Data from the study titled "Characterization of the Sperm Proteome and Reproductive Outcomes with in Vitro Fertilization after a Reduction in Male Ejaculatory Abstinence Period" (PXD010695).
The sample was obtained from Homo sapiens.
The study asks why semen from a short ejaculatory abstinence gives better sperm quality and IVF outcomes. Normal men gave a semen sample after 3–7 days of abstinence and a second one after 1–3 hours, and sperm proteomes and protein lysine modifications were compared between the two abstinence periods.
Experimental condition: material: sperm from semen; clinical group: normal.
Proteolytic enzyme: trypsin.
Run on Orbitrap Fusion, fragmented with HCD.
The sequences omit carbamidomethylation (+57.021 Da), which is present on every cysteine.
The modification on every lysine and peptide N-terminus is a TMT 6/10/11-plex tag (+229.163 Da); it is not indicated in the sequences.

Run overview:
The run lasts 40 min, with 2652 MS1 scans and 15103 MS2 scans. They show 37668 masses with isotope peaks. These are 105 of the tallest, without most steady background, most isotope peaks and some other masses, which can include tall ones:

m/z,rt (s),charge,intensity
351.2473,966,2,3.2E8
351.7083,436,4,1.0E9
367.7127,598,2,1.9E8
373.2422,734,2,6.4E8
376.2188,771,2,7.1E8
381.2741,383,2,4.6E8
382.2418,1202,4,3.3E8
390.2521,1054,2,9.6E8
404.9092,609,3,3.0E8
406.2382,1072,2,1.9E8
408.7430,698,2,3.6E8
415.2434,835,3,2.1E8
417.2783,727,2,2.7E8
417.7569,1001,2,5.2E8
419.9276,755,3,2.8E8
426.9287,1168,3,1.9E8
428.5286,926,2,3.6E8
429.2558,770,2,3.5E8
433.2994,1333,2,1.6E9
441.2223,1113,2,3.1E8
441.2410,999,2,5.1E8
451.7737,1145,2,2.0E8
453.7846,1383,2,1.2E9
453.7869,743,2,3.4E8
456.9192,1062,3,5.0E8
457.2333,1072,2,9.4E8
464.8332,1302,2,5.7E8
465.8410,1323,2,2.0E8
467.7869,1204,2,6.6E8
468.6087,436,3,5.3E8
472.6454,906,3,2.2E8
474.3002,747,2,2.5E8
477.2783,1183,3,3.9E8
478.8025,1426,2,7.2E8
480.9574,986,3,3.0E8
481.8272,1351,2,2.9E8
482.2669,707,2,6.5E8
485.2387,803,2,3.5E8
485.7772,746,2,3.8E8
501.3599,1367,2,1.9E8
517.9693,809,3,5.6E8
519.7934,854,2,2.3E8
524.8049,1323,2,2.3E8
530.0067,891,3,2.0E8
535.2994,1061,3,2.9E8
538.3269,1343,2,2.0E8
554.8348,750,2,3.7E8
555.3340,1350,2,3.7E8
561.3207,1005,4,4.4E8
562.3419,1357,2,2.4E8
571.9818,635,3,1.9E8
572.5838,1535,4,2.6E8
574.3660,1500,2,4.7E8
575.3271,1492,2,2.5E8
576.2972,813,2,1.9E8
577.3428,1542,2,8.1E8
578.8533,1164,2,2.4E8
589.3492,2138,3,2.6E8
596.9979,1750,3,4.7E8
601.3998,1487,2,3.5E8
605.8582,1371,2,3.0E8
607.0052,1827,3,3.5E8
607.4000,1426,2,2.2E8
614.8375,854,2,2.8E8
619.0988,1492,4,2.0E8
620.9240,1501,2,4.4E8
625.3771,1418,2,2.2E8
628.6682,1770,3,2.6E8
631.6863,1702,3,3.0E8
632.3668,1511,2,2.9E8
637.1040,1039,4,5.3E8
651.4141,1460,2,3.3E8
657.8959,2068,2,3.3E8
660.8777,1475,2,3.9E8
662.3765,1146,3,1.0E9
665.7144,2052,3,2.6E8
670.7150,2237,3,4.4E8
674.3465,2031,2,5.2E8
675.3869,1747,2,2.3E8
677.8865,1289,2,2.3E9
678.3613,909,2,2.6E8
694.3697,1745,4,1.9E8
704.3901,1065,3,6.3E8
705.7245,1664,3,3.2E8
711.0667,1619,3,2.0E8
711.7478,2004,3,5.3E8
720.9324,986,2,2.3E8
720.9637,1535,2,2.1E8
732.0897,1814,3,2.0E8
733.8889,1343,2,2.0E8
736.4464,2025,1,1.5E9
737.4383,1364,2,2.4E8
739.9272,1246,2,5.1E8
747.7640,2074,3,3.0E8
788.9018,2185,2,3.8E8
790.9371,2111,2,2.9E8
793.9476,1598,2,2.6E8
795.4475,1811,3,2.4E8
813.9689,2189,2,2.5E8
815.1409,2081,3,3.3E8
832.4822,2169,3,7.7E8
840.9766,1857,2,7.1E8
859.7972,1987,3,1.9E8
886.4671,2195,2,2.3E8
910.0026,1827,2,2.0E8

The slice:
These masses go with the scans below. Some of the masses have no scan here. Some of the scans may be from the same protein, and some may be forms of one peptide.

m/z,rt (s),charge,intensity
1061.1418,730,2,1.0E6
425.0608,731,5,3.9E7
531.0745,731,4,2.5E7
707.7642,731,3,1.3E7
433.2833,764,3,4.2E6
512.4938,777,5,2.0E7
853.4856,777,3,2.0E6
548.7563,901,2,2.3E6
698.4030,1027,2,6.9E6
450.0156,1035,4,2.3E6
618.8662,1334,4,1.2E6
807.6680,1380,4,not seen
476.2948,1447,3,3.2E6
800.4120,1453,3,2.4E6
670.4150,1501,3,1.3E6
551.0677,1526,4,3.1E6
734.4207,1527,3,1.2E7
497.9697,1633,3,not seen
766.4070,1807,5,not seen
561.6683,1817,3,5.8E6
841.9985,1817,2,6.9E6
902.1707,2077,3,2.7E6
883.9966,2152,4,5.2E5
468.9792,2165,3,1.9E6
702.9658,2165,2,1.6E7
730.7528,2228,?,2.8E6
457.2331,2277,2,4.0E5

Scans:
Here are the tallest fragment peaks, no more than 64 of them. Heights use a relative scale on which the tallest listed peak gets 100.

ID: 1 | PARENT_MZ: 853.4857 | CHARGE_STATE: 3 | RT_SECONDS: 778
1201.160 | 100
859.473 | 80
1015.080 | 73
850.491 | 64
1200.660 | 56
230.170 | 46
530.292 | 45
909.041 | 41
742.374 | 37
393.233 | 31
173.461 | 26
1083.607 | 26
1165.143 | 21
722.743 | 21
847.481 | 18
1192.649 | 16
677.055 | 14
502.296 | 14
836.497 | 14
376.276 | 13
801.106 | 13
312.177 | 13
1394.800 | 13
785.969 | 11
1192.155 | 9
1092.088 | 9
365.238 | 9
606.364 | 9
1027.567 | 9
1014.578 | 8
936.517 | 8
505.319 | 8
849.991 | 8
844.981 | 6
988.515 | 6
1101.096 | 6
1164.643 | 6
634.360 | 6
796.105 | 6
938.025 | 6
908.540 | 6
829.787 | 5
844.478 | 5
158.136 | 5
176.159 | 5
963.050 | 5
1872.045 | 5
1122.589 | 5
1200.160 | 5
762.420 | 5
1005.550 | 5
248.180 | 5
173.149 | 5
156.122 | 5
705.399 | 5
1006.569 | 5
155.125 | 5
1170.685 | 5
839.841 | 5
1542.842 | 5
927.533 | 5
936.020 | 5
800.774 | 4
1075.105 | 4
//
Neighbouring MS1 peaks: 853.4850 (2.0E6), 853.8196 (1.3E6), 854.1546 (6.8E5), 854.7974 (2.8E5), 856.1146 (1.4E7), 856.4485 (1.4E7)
Hits:
1. YHPDKNKEPGAEEK (99%)
Peak identities:
859.473  y6
1015.080  y12 2+
850.491  b8 2+
230.170  intact tag
530.292  b2
909.041  y10 2+
742.374  b4
393.233  b1
1083.607  y13 2+
722.743  y13 3+
847.481  precursor-H2O 3+
677.055  y12 3+
502.296  a2
376.276  y1
785.969  b7 2+
1092.088  b13 2+
365.238  a1
1027.567  b12 2+
505.319  y2
988.515  y7
634.360  y3
963.050  b11 2+
762.420  y5
705.399  y4
1006.569  y12-NH3 2+
1170.685  PDKNKE internal
927.533  b10 2+
1075.105  y13-NH3 2+

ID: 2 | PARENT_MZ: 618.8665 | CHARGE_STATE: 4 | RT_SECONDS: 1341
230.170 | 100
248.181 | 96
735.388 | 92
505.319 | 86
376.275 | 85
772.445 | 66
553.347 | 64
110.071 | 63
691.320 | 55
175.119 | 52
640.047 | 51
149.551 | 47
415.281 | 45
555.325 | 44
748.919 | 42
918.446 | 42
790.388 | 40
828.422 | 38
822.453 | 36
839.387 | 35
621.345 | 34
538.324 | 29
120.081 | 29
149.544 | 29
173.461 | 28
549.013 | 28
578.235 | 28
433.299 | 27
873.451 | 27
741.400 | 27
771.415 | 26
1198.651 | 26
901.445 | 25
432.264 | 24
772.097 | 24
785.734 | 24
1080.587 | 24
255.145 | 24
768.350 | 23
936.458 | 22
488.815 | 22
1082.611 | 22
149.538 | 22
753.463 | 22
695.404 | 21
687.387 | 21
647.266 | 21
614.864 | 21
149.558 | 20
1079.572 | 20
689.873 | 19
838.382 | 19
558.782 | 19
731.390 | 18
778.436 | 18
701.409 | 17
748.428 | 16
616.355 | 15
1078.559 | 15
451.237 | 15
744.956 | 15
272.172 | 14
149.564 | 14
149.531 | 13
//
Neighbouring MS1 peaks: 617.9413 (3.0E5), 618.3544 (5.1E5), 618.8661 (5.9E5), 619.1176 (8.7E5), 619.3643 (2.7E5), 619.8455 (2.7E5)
Hits:
1. KLEFPVKDSGEPSVPR (99%)
Peak identities:
230.170  intact tag
175.119  y1
640.047  b11 3+
415.281  b3 2+
555.325  y5
748.919  y12 2+
828.422  y8
822.453  y13 2+
120.081  immonium F
549.013  b8 3+
255.145  y2-NH3
488.815  b4 2+
701.409  b13 3+
272.172  y2

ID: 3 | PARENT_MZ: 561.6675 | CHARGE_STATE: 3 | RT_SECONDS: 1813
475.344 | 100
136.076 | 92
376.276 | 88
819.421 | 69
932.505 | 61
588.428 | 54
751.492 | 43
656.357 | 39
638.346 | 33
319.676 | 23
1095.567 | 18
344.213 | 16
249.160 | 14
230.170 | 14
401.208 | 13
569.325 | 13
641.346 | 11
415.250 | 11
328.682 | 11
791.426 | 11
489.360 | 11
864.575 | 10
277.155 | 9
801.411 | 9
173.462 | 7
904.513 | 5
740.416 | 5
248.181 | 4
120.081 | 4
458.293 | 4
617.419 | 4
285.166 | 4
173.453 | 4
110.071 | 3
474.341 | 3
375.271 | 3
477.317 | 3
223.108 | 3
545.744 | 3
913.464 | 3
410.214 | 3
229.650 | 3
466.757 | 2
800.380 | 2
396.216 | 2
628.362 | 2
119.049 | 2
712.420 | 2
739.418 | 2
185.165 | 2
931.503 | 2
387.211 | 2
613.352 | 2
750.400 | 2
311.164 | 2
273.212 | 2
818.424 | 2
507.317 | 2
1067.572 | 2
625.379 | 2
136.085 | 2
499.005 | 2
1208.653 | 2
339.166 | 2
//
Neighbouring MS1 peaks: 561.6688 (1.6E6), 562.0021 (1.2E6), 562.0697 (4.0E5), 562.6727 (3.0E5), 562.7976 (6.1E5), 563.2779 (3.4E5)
Hits:
1. NPQSYLYLVK (99%)
Peak identities:
475.344  y2
136.076  immonium Y
376.276  y1
819.421  b5
932.505  b6
588.428  y3
751.492  y4
656.357  b4
638.346  b4-H2O
1095.567  b7
344.213  b1
249.160  YL-CO internal
230.170  intact tag
569.325  b3
791.426  a5
864.575  y5
277.155  YL internal
801.411  b5-H2O
904.513  a6
628.362  a4
613.352  y8-NH3 2+
1067.572  a7
1208.653  b8

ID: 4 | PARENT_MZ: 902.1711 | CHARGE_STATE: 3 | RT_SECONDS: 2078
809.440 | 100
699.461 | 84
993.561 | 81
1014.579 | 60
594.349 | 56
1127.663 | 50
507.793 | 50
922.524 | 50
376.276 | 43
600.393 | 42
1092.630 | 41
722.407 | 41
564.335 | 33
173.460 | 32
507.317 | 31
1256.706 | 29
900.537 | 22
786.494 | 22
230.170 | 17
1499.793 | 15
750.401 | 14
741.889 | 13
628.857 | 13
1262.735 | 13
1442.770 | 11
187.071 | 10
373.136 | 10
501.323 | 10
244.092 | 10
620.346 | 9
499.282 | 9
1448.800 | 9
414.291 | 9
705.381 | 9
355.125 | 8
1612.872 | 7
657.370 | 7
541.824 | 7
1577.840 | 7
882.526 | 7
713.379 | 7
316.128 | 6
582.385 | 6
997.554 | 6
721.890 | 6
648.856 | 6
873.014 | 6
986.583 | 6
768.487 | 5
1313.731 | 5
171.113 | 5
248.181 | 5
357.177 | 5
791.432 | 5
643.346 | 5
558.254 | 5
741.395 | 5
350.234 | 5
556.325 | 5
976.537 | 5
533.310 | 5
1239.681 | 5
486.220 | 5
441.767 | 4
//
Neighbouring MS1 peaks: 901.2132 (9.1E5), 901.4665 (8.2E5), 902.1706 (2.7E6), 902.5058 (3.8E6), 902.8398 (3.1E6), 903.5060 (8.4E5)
Hits:
1. ALSVVSNNIEGEGLVALSQSMK (99%)
Peak identities:
809.440  y5
699.461  b5
993.561  y7
1014.579  b8
594.349  y3
1127.663  b9
922.524  y6
376.276  y1
600.393  b4
1092.630  y8
722.407  y4
507.317  y2
1256.706  b10
900.537  b7
786.494  b6
230.170  intact tag
1499.793  b13
1262.735  y10
1442.770  b12
187.071  EG internal
373.136  EGEG internal
501.323  b3
244.092  GEG internal
1448.800  y12
414.291  b2
705.381  y4-NH3
1612.872  b14
1577.840  y13
882.526  b7-H2O
316.128  SNN internal
582.385  b4-H2O
997.554  b8-NH3
986.583  a8
768.487  b6-H2O
1313.731  b11
171.113  GL internal
357.177  NIE internal
791.432  y5-H2O
976.537  y7-NH3
1239.681  b10-NH3

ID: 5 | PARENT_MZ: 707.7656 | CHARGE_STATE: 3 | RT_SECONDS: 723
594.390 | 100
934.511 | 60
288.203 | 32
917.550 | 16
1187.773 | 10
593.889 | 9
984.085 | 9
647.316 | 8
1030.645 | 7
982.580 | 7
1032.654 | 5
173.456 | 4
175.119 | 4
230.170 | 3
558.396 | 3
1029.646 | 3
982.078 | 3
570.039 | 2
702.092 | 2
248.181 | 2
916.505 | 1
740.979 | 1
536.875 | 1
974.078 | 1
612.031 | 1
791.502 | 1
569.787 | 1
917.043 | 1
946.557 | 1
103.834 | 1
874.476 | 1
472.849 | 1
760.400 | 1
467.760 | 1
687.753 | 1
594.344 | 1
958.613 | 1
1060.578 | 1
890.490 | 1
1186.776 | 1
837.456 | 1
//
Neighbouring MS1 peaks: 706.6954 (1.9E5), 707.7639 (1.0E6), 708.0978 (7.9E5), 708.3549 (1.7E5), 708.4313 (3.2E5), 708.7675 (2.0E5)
Hits:
1. KKQDPPVTHDLR (99%)
Peak identities:
594.390  b4 2+
934.511  y8
288.203  y2
917.550  b10 2+
1187.773  b4
647.316  PPVTHD internal
175.119  y1
230.170  intact tag
702.092  precursor-NH3 3+
916.505  y8-H2O
740.979  b7 2+
536.875  b3 2+
974.078  b11 2+
791.502  b8 2+
472.849  b2 2+
467.760  y8 2+
837.456  y7

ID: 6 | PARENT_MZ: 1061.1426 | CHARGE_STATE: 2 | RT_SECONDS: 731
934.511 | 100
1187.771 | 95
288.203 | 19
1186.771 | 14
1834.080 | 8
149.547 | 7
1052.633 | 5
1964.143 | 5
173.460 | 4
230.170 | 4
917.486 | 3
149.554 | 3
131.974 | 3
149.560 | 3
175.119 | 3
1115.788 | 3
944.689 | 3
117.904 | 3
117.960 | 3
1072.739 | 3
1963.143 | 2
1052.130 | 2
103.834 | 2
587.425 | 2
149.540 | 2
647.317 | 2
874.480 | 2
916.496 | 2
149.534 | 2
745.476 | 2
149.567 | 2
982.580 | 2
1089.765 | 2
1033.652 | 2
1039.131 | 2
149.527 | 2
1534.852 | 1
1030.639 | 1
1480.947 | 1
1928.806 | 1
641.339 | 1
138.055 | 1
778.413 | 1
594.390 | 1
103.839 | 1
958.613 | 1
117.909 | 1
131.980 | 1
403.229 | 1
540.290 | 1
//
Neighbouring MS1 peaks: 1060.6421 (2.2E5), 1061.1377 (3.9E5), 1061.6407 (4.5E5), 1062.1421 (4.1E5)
The same neutral mass as scan 5, at another charge and at about the same time. The peaks in common include scan 5's b4, y1, y2 and y8.
Hits:
1. KKQDPPVTHDLR (99%)
Peak identities:
934.511  y8
1187.771  b4
288.203  y2
1834.080  b10
1052.633  precursor-NH3 2+
230.170  intact tag
917.486  y8-NH3
175.119  y1
944.689  b2
1072.739  b3
1052.130  precursor-H2O 2+
587.425  b1
647.317  PPVTHD internal
916.496  y8-H2O
1534.852  y11
1480.947  b7
641.339  y5
403.229  y3
540.290  y4

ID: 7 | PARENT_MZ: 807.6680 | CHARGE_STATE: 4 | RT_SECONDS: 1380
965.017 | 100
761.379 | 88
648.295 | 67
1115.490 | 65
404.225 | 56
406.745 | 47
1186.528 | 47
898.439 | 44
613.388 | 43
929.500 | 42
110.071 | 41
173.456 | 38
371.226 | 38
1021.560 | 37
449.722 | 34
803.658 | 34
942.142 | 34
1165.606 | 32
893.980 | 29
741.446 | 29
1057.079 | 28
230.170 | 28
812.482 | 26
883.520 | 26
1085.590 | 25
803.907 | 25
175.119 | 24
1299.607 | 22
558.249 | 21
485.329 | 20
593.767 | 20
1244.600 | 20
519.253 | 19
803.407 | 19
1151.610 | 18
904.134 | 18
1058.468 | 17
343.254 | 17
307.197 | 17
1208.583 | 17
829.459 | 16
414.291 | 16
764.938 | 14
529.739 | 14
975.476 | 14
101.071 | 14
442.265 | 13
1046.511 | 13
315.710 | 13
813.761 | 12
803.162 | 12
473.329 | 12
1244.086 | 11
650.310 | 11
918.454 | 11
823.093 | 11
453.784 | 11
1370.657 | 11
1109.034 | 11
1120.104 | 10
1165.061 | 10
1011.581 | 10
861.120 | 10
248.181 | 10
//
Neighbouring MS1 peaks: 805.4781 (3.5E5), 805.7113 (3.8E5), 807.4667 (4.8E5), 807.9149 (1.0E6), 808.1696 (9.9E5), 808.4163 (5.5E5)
Hits:
1. LAAQQAAQCKEEAALAGCHLEDTQR (90%)
Peak identities:
965.017  b14 2+
761.379  y6
648.295  y5
1115.490  y9
404.225  y3
1186.528  y10
898.439  y7
613.388  b4
929.500  b13 2+
110.071  immonium H
1021.560  b15 2+
449.722  y7 2+
803.658  precursor-NH3 4+ 13C
942.142  b22 3+
1165.606  b18 2+
893.980  b12 2+
741.446  b5
1057.079  b16 2+
230.170  intact tag
812.482  b6
883.520  b7
1085.590  b17 2+
803.907  precursor-NH3 4+ 13C2
175.119  y1
1299.607  y11
558.249  y9 2+
485.329  b3
593.767  y10 2+
519.253  y4
803.407  precursor-NH3 4+
1058.468  y8
343.254  b1
1208.583  y19 2+
829.459  b11 2+
414.291  b2
764.938  b10 2+
529.739  y8 2+
101.071  immonium Q
803.162  precursor-H2O 4+
650.310  y11 2+
823.093  b19 3+
1370.657  y12
1109.034  y17 2+
1011.581  b8

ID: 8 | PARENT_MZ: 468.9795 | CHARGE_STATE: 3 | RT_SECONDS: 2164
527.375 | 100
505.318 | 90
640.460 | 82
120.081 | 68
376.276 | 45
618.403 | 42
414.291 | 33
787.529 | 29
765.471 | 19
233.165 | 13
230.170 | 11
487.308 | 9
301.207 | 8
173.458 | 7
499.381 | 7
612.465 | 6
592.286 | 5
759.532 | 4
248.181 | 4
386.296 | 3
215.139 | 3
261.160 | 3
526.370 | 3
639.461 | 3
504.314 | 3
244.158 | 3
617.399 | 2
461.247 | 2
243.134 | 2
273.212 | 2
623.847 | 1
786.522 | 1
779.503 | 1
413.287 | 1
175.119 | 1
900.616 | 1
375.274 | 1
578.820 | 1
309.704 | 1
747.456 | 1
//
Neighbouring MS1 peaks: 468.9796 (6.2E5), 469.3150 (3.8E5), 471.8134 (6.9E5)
Hits:
1. ALLIFLEK (99%)
Peak identities:
527.375  b3
505.318  y2
640.460  b4
120.081  immonium F
376.276  y1
618.403  y3
414.291  b2
787.529  b5
765.471  y4
233.165  IF-CO internal
230.170  intact tag
487.308  y2-H2O
301.207  b1
499.381  a3
612.465  a4
759.532  a5
386.296  a2
215.139  LE-CO internal
261.160  IF internal
244.158  y2-H2O 2+
243.134  LE internal
273.212  a1
900.616  b6
309.704  y3 2+
747.456  y4-H2O

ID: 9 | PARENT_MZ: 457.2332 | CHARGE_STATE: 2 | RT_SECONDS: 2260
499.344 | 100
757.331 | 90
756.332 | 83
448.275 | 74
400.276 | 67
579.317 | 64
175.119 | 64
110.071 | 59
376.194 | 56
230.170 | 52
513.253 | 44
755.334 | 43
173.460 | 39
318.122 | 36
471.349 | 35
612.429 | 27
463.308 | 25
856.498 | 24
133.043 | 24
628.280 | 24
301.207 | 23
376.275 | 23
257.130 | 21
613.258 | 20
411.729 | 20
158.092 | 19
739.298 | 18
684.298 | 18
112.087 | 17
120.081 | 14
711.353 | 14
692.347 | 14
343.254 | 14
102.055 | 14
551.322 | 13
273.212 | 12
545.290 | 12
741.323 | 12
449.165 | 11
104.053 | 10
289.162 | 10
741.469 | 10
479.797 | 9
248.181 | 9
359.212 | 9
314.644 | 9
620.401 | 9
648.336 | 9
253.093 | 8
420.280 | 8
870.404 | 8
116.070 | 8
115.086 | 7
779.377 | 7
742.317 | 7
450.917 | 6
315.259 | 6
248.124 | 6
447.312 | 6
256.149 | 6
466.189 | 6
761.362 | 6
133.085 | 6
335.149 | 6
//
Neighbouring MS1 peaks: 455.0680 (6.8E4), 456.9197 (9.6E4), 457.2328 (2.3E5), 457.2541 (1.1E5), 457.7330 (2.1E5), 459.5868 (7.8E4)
Hits: no peptide assigned

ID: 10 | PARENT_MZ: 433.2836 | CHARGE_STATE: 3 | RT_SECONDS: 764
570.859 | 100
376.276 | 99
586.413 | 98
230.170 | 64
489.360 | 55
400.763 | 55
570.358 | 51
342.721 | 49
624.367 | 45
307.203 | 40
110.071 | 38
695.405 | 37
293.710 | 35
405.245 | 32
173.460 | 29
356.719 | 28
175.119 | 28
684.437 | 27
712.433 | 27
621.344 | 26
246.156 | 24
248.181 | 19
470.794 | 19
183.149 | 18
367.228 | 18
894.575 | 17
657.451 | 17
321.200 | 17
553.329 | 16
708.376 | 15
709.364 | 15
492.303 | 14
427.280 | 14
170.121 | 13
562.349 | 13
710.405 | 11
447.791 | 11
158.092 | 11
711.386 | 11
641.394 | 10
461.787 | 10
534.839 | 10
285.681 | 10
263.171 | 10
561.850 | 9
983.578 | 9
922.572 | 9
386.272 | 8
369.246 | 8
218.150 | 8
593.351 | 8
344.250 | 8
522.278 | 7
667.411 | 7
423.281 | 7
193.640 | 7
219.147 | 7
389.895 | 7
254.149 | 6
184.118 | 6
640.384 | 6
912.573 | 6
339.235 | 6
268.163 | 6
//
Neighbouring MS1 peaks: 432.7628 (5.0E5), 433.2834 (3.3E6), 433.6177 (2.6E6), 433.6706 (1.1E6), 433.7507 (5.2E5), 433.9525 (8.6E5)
Hits:
1. RPSAAPIK (99%)
Peak identities:
376.276  y1
586.413  y3
230.170  intact tag
489.360  y2
570.358  b3
624.367  b4-NH3
695.405  b5-NH3
293.710  y3 2+
405.245  b6 2+
356.719  b5 2+
684.437  a5
712.433  b5
894.575  a7
657.451  y4
321.200  b4 2+
553.329  b3-NH3
427.280  precursor-H2O 3+
641.394  b4
461.787  b7 2+
285.681  b3 2+
922.572  b7
386.272  b1
193.640  b1 2+
912.573  y7

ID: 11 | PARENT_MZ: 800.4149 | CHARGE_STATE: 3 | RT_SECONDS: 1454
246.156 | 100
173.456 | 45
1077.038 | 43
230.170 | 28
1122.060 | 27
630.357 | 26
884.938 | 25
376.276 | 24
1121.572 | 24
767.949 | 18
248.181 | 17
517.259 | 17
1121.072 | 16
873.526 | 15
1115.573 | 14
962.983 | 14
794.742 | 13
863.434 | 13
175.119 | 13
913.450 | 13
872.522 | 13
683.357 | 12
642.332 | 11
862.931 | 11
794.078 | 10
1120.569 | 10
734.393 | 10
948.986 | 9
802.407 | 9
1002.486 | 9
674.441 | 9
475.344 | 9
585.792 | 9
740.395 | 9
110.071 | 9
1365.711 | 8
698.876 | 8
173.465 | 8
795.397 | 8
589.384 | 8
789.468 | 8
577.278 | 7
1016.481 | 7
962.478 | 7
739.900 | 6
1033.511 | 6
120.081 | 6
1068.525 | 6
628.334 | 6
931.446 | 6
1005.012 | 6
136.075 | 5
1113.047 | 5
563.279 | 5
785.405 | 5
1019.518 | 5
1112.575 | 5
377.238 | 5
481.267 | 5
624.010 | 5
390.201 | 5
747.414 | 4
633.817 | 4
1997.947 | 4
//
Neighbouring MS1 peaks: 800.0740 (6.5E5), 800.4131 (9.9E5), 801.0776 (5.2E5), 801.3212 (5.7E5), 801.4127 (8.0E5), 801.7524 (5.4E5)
Hits:
1. CCVIRDHLLAEGDGVLDAR selected as M+1 (99%)
Peak identities:
246.156  y2
1077.038  b17 2+
230.170  intact tag
630.357  y6
884.938  b13 2+
517.259  b6 2+
1115.573  y11
962.983  b15 2+
175.119  y1
913.450  b14 2+
683.357  y13 2+
642.332  b8 2+
794.078  precursor-H2O 3+
734.393  b10 2+
802.407  y8
1002.486  y10
585.792  b7 2+
110.071  immonium H
1365.711  y13
698.876  b9 2+
577.278  b7-NH3 2+
1016.481  b6-NH3
1033.511  b6
1068.525  b17-NH3 2+
931.446  y9
1005.012  y18 2+
1019.518  b16 2+
390.201  b1
633.817  b8-NH3 2+

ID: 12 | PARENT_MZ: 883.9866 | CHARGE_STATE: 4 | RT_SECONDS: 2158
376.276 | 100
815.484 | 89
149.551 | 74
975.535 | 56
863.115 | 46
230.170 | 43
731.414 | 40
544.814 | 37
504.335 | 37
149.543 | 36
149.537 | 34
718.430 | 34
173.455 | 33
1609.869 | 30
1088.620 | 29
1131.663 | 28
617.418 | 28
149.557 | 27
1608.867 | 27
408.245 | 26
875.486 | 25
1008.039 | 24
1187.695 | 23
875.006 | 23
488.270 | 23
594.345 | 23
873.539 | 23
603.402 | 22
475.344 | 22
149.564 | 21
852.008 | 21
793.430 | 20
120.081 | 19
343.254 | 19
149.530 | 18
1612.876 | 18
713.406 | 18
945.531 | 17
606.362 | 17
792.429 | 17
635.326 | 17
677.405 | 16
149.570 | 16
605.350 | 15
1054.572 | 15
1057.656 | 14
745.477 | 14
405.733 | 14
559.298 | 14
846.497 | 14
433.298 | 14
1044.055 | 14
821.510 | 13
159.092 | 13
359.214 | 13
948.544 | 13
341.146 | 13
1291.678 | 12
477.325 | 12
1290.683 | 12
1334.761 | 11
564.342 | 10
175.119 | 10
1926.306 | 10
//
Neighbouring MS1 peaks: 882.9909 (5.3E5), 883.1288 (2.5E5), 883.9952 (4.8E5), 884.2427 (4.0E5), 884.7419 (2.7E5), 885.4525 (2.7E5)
Hits:
1. TAELSPFIVFIAPTDQGTQTEALQQLQK (90%)
Peak identities:
376.276  y1
975.535  b7
230.170  intact tag
731.414  b5
504.335  y2
1088.620  b8
617.418  y3
1008.039  y16 2+
1187.695  b9
873.539  y5
120.081  immonium F
713.406  b5-H2O
1057.656  y7
745.477  y4
1334.761  b10

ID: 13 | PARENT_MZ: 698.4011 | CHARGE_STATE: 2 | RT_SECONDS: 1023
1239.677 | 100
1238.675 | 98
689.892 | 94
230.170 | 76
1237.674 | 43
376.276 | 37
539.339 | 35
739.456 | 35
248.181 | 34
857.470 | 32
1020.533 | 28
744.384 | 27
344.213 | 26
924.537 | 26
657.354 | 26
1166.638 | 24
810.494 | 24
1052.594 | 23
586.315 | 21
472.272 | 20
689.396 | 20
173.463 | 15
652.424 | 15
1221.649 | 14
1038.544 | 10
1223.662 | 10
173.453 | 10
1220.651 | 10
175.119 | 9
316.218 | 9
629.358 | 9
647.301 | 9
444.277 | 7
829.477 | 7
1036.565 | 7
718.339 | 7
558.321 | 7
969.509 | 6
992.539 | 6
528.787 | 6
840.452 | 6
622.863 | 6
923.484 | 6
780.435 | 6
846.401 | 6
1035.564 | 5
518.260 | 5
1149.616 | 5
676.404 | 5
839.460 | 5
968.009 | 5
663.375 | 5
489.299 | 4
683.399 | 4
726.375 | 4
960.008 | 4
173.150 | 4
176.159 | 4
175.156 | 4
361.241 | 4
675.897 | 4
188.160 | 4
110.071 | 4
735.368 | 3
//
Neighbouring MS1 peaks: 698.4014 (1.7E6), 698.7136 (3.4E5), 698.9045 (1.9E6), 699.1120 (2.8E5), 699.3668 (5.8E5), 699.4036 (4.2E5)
Hits:
1. NQNASLYK (99%)
Peak identities:
689.892  precursor-NH3 2+
230.170  intact tag
376.276  y1
539.339  y2
739.456  y4
857.470  b6
1020.533  b7
744.384  b5
344.213  b1
924.537  y6
657.354  b4
810.494  y5
1052.594  y7
586.315  b3
472.272  b2
689.396  precursor-H2O 2+
652.424  y3
316.218  a1
629.358  a4
444.277  a2
829.477  a6
558.321  a3
992.539  a7
1035.564  y7-NH3
839.460  b6-H2O
726.375  b5-H2O

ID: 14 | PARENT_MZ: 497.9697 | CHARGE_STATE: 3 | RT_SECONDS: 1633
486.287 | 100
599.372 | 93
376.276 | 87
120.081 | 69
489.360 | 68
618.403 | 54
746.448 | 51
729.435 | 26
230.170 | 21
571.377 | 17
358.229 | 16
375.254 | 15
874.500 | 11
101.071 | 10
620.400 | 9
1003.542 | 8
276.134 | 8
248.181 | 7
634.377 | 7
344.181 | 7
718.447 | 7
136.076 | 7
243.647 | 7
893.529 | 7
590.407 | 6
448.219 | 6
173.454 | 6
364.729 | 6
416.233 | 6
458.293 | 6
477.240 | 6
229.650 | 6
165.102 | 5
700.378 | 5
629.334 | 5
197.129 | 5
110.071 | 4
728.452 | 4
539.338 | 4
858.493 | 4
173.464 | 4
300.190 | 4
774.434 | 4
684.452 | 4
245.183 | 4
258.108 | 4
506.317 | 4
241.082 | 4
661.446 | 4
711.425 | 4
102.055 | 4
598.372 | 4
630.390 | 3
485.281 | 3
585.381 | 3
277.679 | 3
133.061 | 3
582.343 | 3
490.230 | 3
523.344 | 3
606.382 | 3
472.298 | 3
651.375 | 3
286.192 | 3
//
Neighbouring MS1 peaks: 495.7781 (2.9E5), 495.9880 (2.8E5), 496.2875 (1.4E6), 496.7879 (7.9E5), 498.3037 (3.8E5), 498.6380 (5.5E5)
Hits:
1. QQLFQELK (99%)
Peak identities:
486.287  b2
599.372  b3
376.276  y1
120.081  immonium F
489.360  y2
618.403  y3
746.448  precursor 2+
729.435  y4-NH3
230.170  intact tag
571.377  a3
358.229  b1
874.500  b5
101.071  immonium Q
1003.542  b6
276.134  FQ internal
893.529  y5
364.729  y4-H2O 2+
458.293  a2
728.452  y4-H2O
245.183  y2 2+
258.108  QE internal
102.055  immonium E
582.343  b3-NH3

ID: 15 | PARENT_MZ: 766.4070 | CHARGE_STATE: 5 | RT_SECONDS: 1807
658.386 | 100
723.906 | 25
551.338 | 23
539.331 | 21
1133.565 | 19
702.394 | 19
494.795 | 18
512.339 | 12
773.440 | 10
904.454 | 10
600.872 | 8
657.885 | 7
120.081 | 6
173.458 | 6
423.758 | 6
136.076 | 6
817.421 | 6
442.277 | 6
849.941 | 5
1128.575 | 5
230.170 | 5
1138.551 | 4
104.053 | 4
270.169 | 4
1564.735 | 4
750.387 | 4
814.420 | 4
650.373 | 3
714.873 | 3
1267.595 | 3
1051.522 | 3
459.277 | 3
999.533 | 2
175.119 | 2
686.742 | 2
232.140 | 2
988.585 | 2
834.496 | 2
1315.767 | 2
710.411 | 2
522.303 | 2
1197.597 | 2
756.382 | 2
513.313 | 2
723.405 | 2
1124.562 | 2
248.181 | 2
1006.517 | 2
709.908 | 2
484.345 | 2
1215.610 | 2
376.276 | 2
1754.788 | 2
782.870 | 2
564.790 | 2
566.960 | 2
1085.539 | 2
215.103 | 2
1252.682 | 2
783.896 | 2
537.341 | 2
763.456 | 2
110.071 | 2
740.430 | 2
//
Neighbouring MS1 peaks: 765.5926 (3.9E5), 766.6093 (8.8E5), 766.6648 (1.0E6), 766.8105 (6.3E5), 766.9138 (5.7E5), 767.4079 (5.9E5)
Hits: no confident match

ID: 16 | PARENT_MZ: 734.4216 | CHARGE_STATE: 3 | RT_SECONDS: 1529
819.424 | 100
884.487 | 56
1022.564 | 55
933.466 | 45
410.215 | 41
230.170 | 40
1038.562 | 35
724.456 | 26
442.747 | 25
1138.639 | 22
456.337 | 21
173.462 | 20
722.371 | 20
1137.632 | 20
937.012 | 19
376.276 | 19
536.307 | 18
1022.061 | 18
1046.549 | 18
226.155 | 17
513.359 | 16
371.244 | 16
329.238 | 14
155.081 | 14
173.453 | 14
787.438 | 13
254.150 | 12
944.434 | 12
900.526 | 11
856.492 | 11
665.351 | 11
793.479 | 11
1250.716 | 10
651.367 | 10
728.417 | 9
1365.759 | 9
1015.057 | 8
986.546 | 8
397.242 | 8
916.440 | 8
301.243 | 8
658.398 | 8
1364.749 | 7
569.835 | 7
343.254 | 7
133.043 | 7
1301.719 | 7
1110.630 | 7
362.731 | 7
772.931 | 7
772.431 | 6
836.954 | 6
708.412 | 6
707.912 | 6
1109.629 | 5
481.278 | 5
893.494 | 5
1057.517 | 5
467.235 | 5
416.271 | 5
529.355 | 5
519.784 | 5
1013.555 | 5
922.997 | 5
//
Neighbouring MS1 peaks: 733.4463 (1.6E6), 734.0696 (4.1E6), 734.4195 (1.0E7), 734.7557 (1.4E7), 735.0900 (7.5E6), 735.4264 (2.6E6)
Hits:
1. VSLEEIYSGCTKK (99%)
Peak identities:
884.487  y11-H2O 2+
230.170  intact tag
937.012  y12 2+
376.276  y1
329.238  b1
787.438  b5
900.526  b6
651.367  y7 2+
728.417  precursor-H2O 3+
301.243  a1
658.398  b4
569.835  y6 2+
133.043  immonium C(cam)
1301.719  y7
772.931  y9 2+ 13C
772.431  y9 2+
836.954  y10 2+
708.412  y8 2+ 13C
707.912  y8 2+
893.494  y11 2+
416.271  b2
529.355  b3

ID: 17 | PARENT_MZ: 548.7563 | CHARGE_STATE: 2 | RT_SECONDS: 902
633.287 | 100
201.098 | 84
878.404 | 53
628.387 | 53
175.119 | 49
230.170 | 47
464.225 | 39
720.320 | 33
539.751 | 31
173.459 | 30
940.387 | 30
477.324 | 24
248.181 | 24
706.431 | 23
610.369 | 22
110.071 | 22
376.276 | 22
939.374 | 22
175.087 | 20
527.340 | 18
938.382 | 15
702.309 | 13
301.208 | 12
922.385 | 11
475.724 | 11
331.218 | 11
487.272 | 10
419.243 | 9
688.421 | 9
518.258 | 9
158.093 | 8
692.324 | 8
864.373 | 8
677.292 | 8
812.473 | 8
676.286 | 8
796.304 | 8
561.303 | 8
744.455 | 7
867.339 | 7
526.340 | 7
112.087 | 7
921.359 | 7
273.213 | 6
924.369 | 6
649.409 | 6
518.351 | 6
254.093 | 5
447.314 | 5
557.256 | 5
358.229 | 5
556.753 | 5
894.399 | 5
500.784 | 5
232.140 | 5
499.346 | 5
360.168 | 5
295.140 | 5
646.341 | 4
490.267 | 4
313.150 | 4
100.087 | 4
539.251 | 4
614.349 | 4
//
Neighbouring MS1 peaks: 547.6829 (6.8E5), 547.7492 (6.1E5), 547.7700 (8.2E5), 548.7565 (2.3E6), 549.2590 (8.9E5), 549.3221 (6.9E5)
Hits: no confident match

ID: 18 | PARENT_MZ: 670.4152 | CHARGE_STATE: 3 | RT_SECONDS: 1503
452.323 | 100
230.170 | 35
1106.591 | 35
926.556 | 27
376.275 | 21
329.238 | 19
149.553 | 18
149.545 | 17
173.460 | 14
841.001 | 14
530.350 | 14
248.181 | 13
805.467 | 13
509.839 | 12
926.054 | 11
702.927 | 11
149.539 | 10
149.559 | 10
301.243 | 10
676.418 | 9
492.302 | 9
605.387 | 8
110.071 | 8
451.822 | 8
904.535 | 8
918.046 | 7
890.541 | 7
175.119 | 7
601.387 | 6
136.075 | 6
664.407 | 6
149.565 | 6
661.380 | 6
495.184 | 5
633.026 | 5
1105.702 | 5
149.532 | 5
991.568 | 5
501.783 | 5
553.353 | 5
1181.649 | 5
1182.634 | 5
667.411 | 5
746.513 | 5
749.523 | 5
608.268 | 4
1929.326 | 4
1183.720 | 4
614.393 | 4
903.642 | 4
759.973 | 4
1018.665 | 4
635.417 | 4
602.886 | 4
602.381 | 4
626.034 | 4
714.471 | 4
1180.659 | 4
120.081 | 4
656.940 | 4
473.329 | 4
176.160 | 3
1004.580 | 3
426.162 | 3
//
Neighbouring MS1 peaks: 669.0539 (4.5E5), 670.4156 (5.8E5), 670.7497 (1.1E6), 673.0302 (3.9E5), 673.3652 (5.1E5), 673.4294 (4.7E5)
Hits:
1. VYLAEVSN[Deamidated]GLKK (99%)
Peak identities:
452.323  y4 2+
230.170  intact tag
1106.591  b8
376.275  y1
329.238  b1
841.001  y11 2+
805.467  b5
509.839  y5 2+
702.927  y9 2+
301.243  a1
676.418  b4
492.302  b2
605.387  b3
904.535  b6
136.075  immonium Y
664.407  precursor-H2O 3+
1105.702  y6
991.568  b7
553.353  y6 2+
667.411  y8 2+
903.642  y4
1018.665  y5
602.886  y7 2+

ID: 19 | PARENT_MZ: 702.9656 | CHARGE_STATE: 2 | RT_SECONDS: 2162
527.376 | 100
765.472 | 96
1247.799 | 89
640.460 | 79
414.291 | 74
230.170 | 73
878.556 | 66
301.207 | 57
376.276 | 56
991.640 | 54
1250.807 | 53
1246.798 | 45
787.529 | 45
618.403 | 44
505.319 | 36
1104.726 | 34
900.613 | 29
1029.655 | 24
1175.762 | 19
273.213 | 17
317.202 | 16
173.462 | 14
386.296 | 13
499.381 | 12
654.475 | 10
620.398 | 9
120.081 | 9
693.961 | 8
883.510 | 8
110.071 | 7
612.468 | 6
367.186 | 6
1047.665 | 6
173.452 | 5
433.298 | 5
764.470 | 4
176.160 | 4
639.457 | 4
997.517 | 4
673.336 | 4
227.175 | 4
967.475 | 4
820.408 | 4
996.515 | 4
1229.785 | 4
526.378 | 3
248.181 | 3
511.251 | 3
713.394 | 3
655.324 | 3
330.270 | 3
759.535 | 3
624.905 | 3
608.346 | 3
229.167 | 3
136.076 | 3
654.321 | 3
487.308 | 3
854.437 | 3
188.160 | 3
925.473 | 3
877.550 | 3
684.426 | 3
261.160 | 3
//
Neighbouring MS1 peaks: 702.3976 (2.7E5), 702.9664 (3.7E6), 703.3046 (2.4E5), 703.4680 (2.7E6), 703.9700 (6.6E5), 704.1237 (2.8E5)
The same neutral mass as scan 8, in a different charge state and at about the same time. Shared peaks include scan 8's b3, b4, b5, b6, y1, y2, y3 and y4.
Hits:
1. ALLIFLEK (99%)
Peak identities:
527.376  b3
765.472  y4
640.460  b4
414.291  b2
230.170  intact tag
878.556  y5
301.207  b1
376.276  y1
991.640  y6
787.529  b5
618.403  y3
505.319  y2
1104.726  y7
900.613  b6
1029.655  b7
273.213  a1
386.296  a2
499.381  a3
120.081  immonium F
693.961  precursor-H2O 2+
612.468  a4
227.175  LL internal
759.535  a5
487.308  y2-H2O
261.160  IF internal

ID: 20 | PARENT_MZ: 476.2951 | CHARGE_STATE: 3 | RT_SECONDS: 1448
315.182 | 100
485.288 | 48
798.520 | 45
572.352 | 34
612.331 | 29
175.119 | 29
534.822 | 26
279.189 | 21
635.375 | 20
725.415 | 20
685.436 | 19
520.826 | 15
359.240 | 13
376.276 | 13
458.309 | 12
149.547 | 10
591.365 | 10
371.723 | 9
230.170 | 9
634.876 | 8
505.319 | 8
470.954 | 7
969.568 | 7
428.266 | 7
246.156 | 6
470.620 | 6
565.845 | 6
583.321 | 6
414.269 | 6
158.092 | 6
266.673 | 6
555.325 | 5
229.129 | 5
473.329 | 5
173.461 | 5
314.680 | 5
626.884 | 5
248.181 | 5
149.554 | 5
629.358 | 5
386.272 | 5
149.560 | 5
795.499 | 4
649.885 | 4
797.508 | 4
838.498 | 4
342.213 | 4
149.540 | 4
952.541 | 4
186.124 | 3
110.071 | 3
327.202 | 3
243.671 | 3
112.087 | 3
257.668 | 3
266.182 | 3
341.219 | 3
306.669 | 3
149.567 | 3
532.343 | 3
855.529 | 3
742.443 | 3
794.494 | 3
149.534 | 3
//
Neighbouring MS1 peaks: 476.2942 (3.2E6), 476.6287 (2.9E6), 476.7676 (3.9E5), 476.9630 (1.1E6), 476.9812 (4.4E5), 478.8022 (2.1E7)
Hits:
1. RQDLLNVLAR (99%)
Peak identities:
315.182  b3 2+
485.288  b6 2+
798.520  y7
572.352  y5
612.331  b3-NH3
175.119  y1
534.822  b7 2+
725.415  b4-NH3
685.436  y6
359.240  y3
458.309  y4
591.365  b8 2+
371.723  b4 2+
230.170  intact tag
470.954  precursor-NH3 3+ 13C
969.568  b6
428.266  b5 2+
246.156  y2
470.620  precursor-NH3 3+
158.092  y1-NH3
555.325  y5-NH3
229.129  y2-NH3
626.884  b9 2+
629.358  b3
386.272  b1
838.498  b5-NH3
342.213  y3-NH3
952.541  b6-NH3
327.202  LNV internal
112.087  immonium R-NH3
257.668  b2 2+
341.219  LLN internal
306.669  b3-NH3 2+
855.529  b5
742.443  b4

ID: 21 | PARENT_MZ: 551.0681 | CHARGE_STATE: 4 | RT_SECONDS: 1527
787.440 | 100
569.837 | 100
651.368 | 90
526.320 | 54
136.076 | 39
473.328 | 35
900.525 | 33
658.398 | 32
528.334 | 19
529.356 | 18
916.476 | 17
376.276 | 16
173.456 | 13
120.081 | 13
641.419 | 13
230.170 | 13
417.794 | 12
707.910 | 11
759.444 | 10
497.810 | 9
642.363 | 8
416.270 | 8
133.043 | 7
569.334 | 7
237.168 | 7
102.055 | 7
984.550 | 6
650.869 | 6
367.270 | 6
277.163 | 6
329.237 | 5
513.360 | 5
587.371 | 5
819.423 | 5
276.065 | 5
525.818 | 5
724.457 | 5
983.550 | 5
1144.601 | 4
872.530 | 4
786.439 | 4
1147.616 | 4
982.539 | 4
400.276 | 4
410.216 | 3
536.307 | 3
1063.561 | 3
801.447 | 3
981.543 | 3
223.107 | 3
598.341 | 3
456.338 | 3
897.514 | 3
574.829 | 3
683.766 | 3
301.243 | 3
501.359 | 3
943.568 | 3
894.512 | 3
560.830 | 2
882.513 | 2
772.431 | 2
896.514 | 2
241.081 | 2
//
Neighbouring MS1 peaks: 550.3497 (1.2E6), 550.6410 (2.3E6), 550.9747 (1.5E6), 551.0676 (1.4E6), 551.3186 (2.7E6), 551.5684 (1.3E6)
The same neutral mass as scan 16, in a different charge state and at about the same time. Recurring here: scan 16's b4, b5, b6, y1, y6 2+, y7 2+, y8 2+ and y9 2+.
Hits:
1. VSLEEIYSGCTKK (99%)
Peak identities:
787.440  b5
569.837  y6 2+
651.368  y7 2+
526.320  y5 2+
136.076  immonium Y
900.525  b6
658.398  b4
529.356  b3
376.276  y1
230.170  intact tag
417.794  y3 2+
707.910  y8 2+
759.444  a5
497.810  y4 2+
642.363  y7-H2O 2+
416.270  b2
133.043  immonium C(cam)
102.055  immonium E
367.270  y2 2+
329.237  b1
872.530  a6
301.243  a1
501.359  a3
560.830  y6-H2O 2+
882.513  b6-H2O
772.431  y9 2+

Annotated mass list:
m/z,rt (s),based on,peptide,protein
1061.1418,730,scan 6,KKQDPPVTHDLR,DNAJB1
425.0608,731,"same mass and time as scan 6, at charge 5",KKQDPPVTHDLR,DNAJB1
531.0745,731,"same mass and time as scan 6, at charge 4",KKQDPPVTHDLR,DNAJB1
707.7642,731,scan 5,KKQDPPVTHDLR,DNAJB1
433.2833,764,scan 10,RPSAAPIK,CKAP5
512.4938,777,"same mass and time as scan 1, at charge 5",YHPDKNKEPGAEEK,DNAJB1
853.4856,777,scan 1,YHPDKNKEPGAEEK,DNAJB1
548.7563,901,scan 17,unknown,-
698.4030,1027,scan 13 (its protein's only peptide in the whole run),NQNASLYK,FAM209B (rests on one peptide)
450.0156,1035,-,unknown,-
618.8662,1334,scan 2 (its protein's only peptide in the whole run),KLEFPVKDSGEPSVPR,PPP2R1B (or a close relative) (rests on one peptide)
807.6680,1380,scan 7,LAAQQAAQCKEEAALAGCHLEDTQR,PMFBP1
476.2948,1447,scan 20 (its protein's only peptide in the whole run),RQDLLNVLAR,CCDC47 (rests on one peptide)
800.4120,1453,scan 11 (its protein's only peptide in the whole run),CCVIRDHLLAEGDGVLDAR selected as M+1,PFN3 (rests on one peptide)
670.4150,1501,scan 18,VYLAEVSN[Deamidated]GLKK,LRRC34
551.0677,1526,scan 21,VSLEEIYSGCTKK,DNAJB1
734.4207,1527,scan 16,VSLEEIYSGCTKK,DNAJB1
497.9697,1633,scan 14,QQLFQELK,RIC8A
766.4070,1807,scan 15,unknown,-
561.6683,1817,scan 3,NPQSYLYLVK,MYO1C
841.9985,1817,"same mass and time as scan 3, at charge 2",NPQSYLYLVK,MYO1C
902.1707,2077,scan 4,ALSVVSNNIEGEGLVALSQSMK,LRRC34
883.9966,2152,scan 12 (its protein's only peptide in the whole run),TAELSPFIVFIAPTDQGTQTEALQQLQK,MPP1 (rests on one peptide)
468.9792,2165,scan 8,ALLIFLEK,RIC8A
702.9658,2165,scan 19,ALLIFLEK,RIC8A
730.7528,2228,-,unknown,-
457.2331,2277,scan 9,unknown,-

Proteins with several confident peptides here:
- Scans 1, 5, 6, 16 and 21: 3 peptides of DnaJ homolog subfamily B member 1 (DNAJB1, P25685). These scans cover residues 31-44 and 158-182 of its 340 residues.
- Scans 4 and 18: 2 peptides of Leucine-rich repeat-containing protein 34 (LRRC34, Q8IZ02). These scans cover residues 355-376 and 424-435 of its 464 residues.
- Scans 8, 14 and 19: 2 peptides of Chaperone Ric-8A (RIC8A, Q9NPQ8). These scans cover residues 180-187 and 312-319 of its 531 residues.